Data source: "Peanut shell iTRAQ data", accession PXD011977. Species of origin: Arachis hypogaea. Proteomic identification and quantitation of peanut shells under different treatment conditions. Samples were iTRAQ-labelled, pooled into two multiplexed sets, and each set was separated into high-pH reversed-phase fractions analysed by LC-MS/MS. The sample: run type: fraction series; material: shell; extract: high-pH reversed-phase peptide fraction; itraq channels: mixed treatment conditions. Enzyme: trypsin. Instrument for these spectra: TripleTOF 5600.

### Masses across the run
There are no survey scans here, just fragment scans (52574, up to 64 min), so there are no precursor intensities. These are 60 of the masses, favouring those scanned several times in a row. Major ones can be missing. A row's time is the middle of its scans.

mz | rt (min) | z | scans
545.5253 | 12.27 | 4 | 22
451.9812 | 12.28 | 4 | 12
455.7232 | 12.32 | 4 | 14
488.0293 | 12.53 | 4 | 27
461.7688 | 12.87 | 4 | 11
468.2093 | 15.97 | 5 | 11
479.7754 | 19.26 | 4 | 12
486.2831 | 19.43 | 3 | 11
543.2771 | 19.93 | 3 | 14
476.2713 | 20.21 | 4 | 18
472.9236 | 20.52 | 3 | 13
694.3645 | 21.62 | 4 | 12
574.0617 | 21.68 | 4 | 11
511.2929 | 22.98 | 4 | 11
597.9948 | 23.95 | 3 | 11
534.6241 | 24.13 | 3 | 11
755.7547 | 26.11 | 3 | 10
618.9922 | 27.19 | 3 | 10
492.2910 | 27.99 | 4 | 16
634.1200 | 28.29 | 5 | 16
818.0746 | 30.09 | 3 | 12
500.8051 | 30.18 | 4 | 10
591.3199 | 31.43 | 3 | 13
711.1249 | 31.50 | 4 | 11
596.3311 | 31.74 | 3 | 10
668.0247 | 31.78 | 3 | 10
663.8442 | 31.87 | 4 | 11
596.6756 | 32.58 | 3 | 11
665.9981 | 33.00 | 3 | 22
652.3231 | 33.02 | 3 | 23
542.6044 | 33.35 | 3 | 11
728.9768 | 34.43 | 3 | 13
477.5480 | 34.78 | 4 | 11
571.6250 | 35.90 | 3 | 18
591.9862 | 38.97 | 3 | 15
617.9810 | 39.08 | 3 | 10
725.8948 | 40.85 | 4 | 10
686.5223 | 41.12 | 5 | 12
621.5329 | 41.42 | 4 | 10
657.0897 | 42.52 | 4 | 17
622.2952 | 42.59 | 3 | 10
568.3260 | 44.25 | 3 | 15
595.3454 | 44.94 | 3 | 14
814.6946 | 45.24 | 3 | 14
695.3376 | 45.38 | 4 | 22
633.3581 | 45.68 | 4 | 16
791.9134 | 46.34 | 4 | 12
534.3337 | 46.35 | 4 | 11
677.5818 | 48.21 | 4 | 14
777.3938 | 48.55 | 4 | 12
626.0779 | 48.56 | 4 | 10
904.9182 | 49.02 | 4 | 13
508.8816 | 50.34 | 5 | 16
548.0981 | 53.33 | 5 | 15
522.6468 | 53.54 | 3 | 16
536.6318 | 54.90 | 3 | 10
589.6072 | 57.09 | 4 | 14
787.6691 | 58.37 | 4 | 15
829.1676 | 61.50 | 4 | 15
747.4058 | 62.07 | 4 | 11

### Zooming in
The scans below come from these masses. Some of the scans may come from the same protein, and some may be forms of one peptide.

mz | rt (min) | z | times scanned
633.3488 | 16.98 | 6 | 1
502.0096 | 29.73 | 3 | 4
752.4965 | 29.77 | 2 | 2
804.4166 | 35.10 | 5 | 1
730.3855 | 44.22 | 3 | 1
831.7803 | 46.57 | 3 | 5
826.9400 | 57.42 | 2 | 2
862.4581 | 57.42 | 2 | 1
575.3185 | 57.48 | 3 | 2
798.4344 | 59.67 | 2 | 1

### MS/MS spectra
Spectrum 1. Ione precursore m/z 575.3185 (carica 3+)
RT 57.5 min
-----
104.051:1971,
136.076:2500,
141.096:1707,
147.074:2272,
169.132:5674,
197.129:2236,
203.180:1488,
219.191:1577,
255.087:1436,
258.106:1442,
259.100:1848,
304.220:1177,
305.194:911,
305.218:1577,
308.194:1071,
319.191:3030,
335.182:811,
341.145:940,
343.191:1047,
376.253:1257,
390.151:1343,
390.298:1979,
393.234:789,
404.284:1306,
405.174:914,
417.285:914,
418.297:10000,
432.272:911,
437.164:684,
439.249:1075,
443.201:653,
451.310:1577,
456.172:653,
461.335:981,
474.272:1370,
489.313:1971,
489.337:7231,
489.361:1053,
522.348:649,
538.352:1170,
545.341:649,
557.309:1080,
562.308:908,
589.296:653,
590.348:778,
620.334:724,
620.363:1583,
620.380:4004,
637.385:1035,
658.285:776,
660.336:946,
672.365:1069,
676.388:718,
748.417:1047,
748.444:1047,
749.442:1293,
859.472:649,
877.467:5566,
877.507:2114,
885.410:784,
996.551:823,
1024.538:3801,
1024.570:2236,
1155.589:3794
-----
Ion assignments:
- 147.074: y2 +GA
- 343.191: y4 +PV
- 418.297: b1 +[+304.2054]-L
- 489.337: b2 +A
- 620.380: b3 +M
- 748.444: b4 +Q
- 877.467: b5 +E
- 1024.538: b6 +F
- 1155.589: b7 +M
- 859.472: b5-H2O
- 390.298: a1
- 461.335: a2
- 996.551: a6
- 405.174: QEF internal
- 104.051: immonium M
Peptide call: [+304.2054]-LAMQEFMILPVGA (confidence 99%)
From: phosphopyruvate hydratase (Ahy_B06g082926, A0A444YP26)

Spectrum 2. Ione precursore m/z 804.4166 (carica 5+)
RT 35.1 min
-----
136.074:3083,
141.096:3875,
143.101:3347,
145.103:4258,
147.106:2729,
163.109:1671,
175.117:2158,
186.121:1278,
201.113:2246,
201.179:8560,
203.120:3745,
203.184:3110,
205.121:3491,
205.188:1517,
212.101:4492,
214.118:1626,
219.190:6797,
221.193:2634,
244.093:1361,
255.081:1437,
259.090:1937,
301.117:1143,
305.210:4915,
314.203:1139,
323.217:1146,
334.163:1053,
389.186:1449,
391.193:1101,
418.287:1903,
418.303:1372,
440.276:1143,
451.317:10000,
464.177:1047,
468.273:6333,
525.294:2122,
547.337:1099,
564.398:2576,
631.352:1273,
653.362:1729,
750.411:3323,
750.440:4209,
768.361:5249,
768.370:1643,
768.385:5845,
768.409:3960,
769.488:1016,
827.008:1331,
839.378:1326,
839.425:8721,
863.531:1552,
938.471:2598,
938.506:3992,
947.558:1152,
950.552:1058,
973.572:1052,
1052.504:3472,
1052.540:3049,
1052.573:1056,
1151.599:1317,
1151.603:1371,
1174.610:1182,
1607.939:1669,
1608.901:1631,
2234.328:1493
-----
Ion assignments:
- 451.317: y1 +K[+304.2054]
- 564.398: y2 +L
- 769.488: y8^2
- 827.008: y9^2 +N[+0.9840]
- 2234.328: y14
- 468.273: b1 +[+304.2054]-Y
- 525.294: b2 +G
- 653.362: b3 +Q
- 768.385: b4 +D
- 839.425: b5 +A
- 938.506: b6 +V
- 1052.540: b7 +N
- 1151.599: b8 +V
- 440.276: a1
- 244.093: EGG internal
- 301.117: GQD internal
- 136.074: immonium Y
Peptide call: [+304.2054]-YGQDAVNVGDEGGFAPNIQEN[+0.9840]K[+304.2054]EGLELLK[+304.2054] (confidence 75%); [+304.2054]-YGQDAVNVGDEGGFAPNIQENK[+304.2054]EGLELLK[+304.2054] at M+1 (confidence 5%); something else (confidence 20%)
A deamidated peptide is hard to tell from a heavier isotope of the unmodified one.
From: phosphopyruvate hydratase (Ahy_B06g082926, A0A444YP26), if the peptide is right

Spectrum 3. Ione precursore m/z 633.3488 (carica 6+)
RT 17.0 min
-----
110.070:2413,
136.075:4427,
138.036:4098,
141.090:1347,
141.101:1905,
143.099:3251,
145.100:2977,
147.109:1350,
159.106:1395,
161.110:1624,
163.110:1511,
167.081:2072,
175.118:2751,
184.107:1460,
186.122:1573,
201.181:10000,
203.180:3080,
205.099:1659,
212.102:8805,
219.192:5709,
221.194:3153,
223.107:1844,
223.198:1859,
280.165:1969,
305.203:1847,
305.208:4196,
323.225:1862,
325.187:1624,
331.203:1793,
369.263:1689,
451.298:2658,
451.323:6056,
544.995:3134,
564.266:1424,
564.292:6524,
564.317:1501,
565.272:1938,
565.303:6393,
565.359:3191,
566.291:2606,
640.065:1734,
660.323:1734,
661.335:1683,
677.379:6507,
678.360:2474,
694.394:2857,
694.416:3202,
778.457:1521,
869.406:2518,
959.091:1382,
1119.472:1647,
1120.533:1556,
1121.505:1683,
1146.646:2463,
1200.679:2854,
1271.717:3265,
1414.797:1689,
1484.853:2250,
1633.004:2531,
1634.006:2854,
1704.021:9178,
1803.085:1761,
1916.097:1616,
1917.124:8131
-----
Ion assignments:
- 451.323: y1 +K[+304.2054]
- 565.359: y2 +N
- 694.394: y3 +E
- 1146.646: y7
- 369.263: b1^2 +[+304.2054]-K[+304.2054]
- 1633.004: b6
- 544.995: b6^3
- 1704.021: b7 +A
- 1803.085: b8 +V
- 1917.124: b9 +N
- 677.379: y3-NH3
- 565.303: y7-NH3^2
- 325.187: PNI internal
- 136.075: immonium Y
- 1634.006: b6 isotope
Peptide call: [+304.2054]-K[+304.2054]K[+304.2054]YGQDAVNVGDEGGFAPNIQENK[+304.2054] (confidence 90%)
From: phosphopyruvate hydratase (Ahy_B06g082926, A0A444YP26)

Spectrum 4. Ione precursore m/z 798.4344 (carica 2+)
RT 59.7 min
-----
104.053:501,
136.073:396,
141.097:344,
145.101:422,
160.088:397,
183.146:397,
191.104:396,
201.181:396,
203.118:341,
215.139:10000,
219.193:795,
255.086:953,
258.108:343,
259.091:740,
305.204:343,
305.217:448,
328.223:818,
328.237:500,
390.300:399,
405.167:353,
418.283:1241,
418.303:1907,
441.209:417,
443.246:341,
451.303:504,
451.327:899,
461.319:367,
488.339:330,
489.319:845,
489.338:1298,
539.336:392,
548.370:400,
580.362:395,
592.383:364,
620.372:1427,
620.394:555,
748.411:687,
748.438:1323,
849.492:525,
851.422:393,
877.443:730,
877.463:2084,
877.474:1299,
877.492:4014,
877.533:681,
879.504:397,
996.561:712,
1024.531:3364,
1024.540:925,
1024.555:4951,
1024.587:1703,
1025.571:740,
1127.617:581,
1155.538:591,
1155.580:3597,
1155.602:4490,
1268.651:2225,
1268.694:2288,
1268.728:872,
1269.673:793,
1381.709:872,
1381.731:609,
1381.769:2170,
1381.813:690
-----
Relative to scan 1, this peptide measures about 128.08 Da lighter. Recurring here: scan 1's b1, b2, b3, b4, b5, b6 and b7.
Ion assignments:
- 215.139: y2 +PV
- 328.223: y3 +L
- 418.303: b1 +[+304.2054]-L
- 489.338: b2 +A
- 620.372: b3 +M
- 748.438: b4 +Q
- 877.474: b5 +E
- 1024.540: b6 +F
- 1155.580: b7 +M
- 1268.651: b8 +I
- 1381.769: b9 +L
- 390.300: a1
- 592.383: a3
- 104.053: immonium M
Peptide call: [+304.2054]-LAMQEFMILPV (confidence 99%)
From: phosphopyruvate hydratase (Ahy_B06g082926, A0A444YP26)

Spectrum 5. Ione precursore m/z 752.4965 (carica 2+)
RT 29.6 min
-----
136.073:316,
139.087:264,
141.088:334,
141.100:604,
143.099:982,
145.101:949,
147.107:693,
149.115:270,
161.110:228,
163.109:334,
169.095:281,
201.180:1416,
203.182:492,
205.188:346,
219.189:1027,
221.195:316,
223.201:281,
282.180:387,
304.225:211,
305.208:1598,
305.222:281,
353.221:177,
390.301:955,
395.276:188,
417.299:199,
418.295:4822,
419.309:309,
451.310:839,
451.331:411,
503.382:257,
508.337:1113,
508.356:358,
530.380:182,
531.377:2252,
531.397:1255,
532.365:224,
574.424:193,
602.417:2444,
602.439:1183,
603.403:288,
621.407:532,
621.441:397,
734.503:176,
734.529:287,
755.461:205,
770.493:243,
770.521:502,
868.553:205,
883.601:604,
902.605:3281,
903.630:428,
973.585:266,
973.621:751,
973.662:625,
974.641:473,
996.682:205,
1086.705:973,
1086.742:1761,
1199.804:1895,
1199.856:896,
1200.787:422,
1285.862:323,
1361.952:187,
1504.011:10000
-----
Ion assignments:
- 451.310: y1 +K[+304.2054]
- 508.337: y2 +G
- 734.503: y4 +LI
- 902.605: y6 +PA
- 973.621: y7 +A
- 1086.705: y8 +I
- 418.295: b1 +[+304.2054]-I
- 531.377: b2 +I
- 602.417: b3 +A
- 770.521: b5 +PA
- 883.601: b6 +L
- 996.682: b7 +I
- 390.301: a1
- 503.382: a2
- 574.424: a3
- 1504.011: precursor
- 282.180: IAP internal
- 305.208: intact tag
Peptide call: [+304.2054]-IIAPALIGK[+304.2054] (confidence 70%); [+304.2054]-IIAPALLGK[+304.2054] (confidence 30%)
The sequence fits with Ile and with Leu.
From: phosphopyruvate hydratase (Ahy_B06g082926, A0A444YP26)

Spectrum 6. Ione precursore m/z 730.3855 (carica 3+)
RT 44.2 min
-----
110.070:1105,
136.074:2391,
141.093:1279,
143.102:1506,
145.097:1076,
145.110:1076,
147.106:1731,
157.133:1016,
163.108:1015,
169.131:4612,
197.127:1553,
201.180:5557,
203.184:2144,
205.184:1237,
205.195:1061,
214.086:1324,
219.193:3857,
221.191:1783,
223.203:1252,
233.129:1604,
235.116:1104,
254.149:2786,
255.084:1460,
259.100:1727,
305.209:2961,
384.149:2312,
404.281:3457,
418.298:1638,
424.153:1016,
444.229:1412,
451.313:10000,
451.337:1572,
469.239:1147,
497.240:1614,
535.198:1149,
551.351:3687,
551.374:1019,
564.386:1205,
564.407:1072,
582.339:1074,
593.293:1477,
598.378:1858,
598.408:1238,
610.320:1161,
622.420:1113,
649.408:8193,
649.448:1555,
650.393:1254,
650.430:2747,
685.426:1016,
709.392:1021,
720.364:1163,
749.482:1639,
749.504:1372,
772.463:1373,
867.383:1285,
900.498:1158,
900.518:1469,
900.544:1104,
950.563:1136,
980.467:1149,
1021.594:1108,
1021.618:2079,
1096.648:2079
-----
Ion assignments:
- 451.313: y1 +K[+304.2054]
- 598.378: y2 +F
- 685.426: y3 +S
- 772.463: y4 +S
- 900.518: y6 +GA
- 1096.648: y8 +PV
- 444.229: b4
- 867.383: b7 +EFM[+15.9949]
- 980.467: b8 +I
- 157.133: a2
Peptide call: LAMQEFM[+15.9949]ILPVGASSFK[+304.2054] (confidence 80%); LAM[+15.9949]QEFMILPVGASSFK[+304.2054] (confidence 15%)
Localization is not certain.
From: phosphopyruvate hydratase (Ahy_B06g082926, A0A444YP26)

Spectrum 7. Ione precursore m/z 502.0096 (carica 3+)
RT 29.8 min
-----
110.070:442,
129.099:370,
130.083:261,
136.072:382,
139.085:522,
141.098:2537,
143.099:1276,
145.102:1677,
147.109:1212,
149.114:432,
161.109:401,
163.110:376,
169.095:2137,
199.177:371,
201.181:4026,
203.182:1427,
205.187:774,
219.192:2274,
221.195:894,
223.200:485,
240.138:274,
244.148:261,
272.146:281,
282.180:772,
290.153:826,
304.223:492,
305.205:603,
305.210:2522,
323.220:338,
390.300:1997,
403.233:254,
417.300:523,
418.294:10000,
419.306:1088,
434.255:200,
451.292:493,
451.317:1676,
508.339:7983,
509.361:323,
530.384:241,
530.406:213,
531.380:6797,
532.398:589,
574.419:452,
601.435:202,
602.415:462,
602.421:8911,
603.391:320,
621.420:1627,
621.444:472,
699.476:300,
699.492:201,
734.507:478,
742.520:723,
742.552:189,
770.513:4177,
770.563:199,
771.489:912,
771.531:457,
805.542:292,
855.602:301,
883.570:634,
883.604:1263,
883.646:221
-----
Ion assignments:
- 451.317: y1 +K[+304.2054]
- 508.339: y2 +G
- 621.420: y3 +I
- 734.507: y4 +L
- 805.542: y5 +A
- 418.294: b1 +[+304.2054]-I
- 531.380: b2 +I
- 602.415: b3 +A
- 699.476: b4 +P
- 770.513: b5 +A
- 883.604: b6 +L
- 390.300: a1
- 574.419: a3
- 169.095: AP internal
- 282.180: IAP internal
- 305.210: intact tag
Peptide call: [+304.2054]-IIAPALIGK[+304.2054] (confidence 70%); [+304.2054]-IIAPALLGK[+304.2054] (confidence 30%)
The sequence fits with Ile and with Leu.
From: phosphopyruvate hydratase (Ahy_B06g082926, A0A444YP26)

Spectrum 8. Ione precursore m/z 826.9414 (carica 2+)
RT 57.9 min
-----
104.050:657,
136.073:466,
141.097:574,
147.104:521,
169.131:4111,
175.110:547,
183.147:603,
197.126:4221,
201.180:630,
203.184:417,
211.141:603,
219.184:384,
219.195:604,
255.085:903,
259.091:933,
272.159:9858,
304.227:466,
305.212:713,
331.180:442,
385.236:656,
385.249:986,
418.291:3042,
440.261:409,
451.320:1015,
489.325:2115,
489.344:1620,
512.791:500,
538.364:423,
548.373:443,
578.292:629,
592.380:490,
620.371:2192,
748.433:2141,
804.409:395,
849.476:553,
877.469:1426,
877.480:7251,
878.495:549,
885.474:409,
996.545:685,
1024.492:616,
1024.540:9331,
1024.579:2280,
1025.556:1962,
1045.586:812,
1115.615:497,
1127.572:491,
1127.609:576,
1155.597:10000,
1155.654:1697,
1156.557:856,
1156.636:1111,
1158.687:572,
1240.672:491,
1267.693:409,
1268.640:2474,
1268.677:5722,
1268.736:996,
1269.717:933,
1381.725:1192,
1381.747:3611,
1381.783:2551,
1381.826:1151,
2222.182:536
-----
Against scan 4, the neutral mass is about 57.01 Da heavier. Recurring here: scan 4's b3, b4, b5, b6, b7, b8 and b9. Moved by the same mass: scan 4's y2 to 272.159 (y3 here).
Ion assignments:
- 175.110: y2 +VG
- 272.159: y3 +P
- 385.249: y4 +L
- 418.291: b1 +[+304.2054]-L
- 489.325: b2 +A
- 620.371: b3 +M
- 748.433: b4 +Q
- 877.480: b5 +E
- 1024.540: b6 +F
- 1155.597: b7 +M
- 1268.677: b8 +I
- 1381.747: b9 +L
- 592.380: a3
- 849.476: a5
- 996.545: a6
- 1240.672: a8
- 197.126: PV internal
- 104.050: immonium M
- 305.212: intact tag
Peptide call: [+304.2054]-LAMQEFMILPVG (confidence 99%)
From: phosphopyruvate hydratase (Ahy_B06g082926, A0A444YP26)

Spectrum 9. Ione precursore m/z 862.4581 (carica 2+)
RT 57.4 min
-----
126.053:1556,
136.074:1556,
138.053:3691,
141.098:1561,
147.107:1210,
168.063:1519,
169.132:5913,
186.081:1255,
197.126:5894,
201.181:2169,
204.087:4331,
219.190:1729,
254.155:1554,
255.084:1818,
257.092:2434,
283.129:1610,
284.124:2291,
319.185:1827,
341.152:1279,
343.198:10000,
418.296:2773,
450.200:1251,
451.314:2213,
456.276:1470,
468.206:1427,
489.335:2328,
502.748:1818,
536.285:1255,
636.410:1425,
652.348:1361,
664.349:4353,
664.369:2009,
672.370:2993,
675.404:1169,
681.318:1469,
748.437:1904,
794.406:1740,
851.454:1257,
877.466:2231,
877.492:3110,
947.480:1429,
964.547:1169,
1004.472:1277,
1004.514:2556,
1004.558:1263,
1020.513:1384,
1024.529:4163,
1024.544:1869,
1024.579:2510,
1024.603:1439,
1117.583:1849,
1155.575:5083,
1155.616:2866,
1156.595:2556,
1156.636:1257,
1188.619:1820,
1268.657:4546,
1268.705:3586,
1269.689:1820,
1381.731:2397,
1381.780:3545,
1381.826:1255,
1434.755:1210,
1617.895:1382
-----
The same neutral mass as scan 1, in a different charge state and at about the same time. Shared peaks include scan 1's b1, b2, b4, b5, b6, b7 and y4.
Ion assignments:
- 343.198: y4
- 456.276: y5 +L
- 418.296: b1 +[+304.2054]-L
- 489.335: b2 +A
- 748.437: b4 +MQ
- 877.466: b5 +E
- 1024.544: b6 +F
- 1155.575: b7 +M
- 1268.657: b8 +I
- 1381.731: b9 +L
- 1617.895: b12-NH3
Peptide call: [+304.2054]-LAMQEFMILPVGA (confidence 99%)
From: phosphopyruvate hydratase (Ahy_B06g082926, A0A444YP26)

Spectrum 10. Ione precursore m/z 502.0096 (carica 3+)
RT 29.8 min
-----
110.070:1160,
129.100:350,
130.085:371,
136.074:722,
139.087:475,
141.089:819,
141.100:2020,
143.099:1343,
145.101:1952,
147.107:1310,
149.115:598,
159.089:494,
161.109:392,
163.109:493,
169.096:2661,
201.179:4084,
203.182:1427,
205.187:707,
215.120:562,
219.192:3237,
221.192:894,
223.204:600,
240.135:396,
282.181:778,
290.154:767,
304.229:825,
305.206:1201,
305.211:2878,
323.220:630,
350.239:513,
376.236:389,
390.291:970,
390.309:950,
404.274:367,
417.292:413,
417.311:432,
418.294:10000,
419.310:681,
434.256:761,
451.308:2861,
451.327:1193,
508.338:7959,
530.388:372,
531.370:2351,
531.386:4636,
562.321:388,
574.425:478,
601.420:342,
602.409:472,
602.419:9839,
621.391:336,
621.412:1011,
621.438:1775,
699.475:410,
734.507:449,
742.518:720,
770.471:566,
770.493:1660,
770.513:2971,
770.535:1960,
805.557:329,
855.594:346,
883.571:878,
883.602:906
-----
Ion assignments:
- 508.338: y2 +GK[+304.2054]
- 621.412: y3 +I
- 734.507: y4 +L
- 805.557: y5 +A
- 418.294: b1 +[+304.2054]-I
- 531.386: b2 +I
- 602.419: b3 +A
- 699.475: b4 +P
- 770.513: b5 +A
- 883.602: b6 +L
- 390.309: a1
- 574.425: a3
- 742.518: a5
- 240.135: APA internal
- 282.181: IAP internal
- 305.211: intact tag
Peptide call: [+304.2054]-IIAPALIGK[+304.2054] (confidence 70%); [+304.2054]-IIAPALLGK[+304.2054] (confidence 30%)
The sequence fits with Ile and with Leu.
From: phosphopyruvate hydratase (Ahy_B06g082926, A0A444YP26)

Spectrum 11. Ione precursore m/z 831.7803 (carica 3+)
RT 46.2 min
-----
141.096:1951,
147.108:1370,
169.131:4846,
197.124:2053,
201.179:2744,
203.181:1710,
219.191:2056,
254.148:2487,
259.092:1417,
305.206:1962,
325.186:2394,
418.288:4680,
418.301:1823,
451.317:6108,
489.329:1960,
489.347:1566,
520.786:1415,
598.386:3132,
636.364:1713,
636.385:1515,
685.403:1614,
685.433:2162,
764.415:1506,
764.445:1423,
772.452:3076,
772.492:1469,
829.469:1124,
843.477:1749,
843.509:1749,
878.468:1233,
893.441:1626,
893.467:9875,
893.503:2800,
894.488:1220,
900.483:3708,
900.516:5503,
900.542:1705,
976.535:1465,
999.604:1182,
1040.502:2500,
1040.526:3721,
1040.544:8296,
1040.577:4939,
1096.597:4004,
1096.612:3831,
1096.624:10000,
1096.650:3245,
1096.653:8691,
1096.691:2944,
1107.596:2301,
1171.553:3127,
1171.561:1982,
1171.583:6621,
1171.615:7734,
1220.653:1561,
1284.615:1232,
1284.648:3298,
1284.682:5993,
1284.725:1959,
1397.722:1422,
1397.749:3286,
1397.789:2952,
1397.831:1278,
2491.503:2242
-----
Ion assignments:
- 451.317: y1 +K[+304.2054]
- 598.386: y2 +F
- 772.452: y4 +SS
- 843.477: y5 +A
- 900.516: y6 +G
- 1096.624: y8 +PV
- 418.301: b1 +[+304.2054]-L
- 489.329: b2 +A
- 636.364: b3 +M[+15.9949]
- 764.415: b4 +Q
- 893.467: b5 +E
- 1040.544: b6 +F
- 1171.583: b7 +M
- 1284.648: b8 +I
- 1397.749: b9 +L
- 829.469: b5-CH4SO
- 976.535: b6-CH4SO
- 1220.653: b8-CH4SO
- 254.148: PVG internal
- 325.186: PVGA internal
Peptide call: [+304.2054]-LAM[+15.9949]QEFMILPVGASSFK[+304.2054] (confidence 99%)
From: phosphopyruvate hydratase (Ahy_B06g082926, A0A444YP26)

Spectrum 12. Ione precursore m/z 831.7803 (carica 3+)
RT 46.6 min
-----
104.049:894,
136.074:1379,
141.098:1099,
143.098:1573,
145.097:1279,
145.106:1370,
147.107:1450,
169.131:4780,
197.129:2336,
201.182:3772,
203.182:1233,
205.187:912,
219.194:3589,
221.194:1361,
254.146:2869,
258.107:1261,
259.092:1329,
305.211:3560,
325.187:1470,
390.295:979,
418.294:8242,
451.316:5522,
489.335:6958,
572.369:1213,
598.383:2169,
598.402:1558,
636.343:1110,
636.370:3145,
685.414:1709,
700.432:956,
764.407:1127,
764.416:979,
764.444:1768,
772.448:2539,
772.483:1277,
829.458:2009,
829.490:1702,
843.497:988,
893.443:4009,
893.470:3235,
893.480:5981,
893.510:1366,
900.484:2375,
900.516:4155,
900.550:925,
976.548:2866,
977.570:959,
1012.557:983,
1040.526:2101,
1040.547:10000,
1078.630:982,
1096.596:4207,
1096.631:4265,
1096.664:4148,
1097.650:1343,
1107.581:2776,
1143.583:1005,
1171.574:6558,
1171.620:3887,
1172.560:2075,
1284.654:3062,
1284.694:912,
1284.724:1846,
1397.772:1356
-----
Same precursor as scan 11 and at about the same time. Recurring here: scan 11's b7, b8, b9, y1, y2, y4, y6 and y8.
Ion assignments:
- 451.316: y1 +K[+304.2054]
- 598.383: y2 +F
- 685.414: y3 +S
- 772.448: y4 +S
- 843.497: y5 +A
- 900.516: y6 +G
- 1096.631: y8 +PV
- 418.294: b1 +[+304.2054]-L
- 489.335: b2 +A
- 636.370: b3 +M[+15.9949]
- 764.416: b4 +Q
- 893.470: b5 +E
- 1040.547: b6 +F
- 1171.574: b7 +M
- 1284.654: b8 +I
- 1397.772: b9 +L
- 1078.630: y8-H2O
- 572.369: b3-CH4SO
- 700.432: b4-CH4SO
- 1107.581: b7-CH4SO
- 390.295: a1
- 1143.583: a7
- 169.131: PV-CO internal
- 197.129: PV internal
- 258.107: QE internal
- 325.187: PVGA internal
- 305.211: intact tag
Peptide call: [+304.2054]-LAM[+15.9949]QEFMILPVGASSFK[+304.2054] (confidence 99%)
From: phosphopyruvate hydratase (Ahy_B06g082926, A0A444YP26)

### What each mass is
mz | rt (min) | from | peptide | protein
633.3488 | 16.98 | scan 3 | [+304.2054]-K[+304.2054]K[+304.2054]YGQDAVNVGDEGGFAPNIQENK[+304.2054] | phosphopyruvate hydratase (A0A444YP26)
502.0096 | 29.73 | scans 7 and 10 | [+304.2054]-IIAPALIGK[+304.2054] (I or L uncertain) | phosphopyruvate hydratase (A0A444YP26)
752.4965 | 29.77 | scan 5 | [+304.2054]-IIAPALIGK[+304.2054] (I or L uncertain) | phosphopyruvate hydratase (A0A444YP26)
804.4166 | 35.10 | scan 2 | [+304.2054]-YGQDAVNVGDEGGFAPNIQEN[+0.9840]K[+304.2054]EGLELLK[+304.2054] (uncertain) | phosphopyruvate hydratase (A0A444YP26), if the peptide is right
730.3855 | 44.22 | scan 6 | LAMQEFM[+15.9949]ILPVGASSFK[+304.2054] (site uncertain) | phosphopyruvate hydratase (A0A444YP26)
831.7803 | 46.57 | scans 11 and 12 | [+304.2054]-LAM[+15.9949]QEFMILPVGASSFK[+304.2054] | phosphopyruvate hydratase (A0A444YP26)
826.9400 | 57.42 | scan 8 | [+304.2054]-LAMQEFMILPVG | phosphopyruvate hydratase (A0A444YP26)
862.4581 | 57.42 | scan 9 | [+304.2054]-LAMQEFMILPVGA | phosphopyruvate hydratase (A0A444YP26)
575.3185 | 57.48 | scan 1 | [+304.2054]-LAMQEFMILPVGA | phosphopyruvate hydratase (A0A444YP26)
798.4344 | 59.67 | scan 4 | [+304.2054]-LAMQEFMILPV | phosphopyruvate hydratase (A0A444YP26)

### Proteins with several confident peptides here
- Scans 1, 3, 4, 5, 6, 7, 8, 9, 10, 11 and 12: 6 peptides of phosphopyruvate hydratase (Ahy_B06g082926, A0A444YP26). These scans cover residues 73-81, 168-184 and 203-226 of its 444 residues. Scan 2 may belong here too.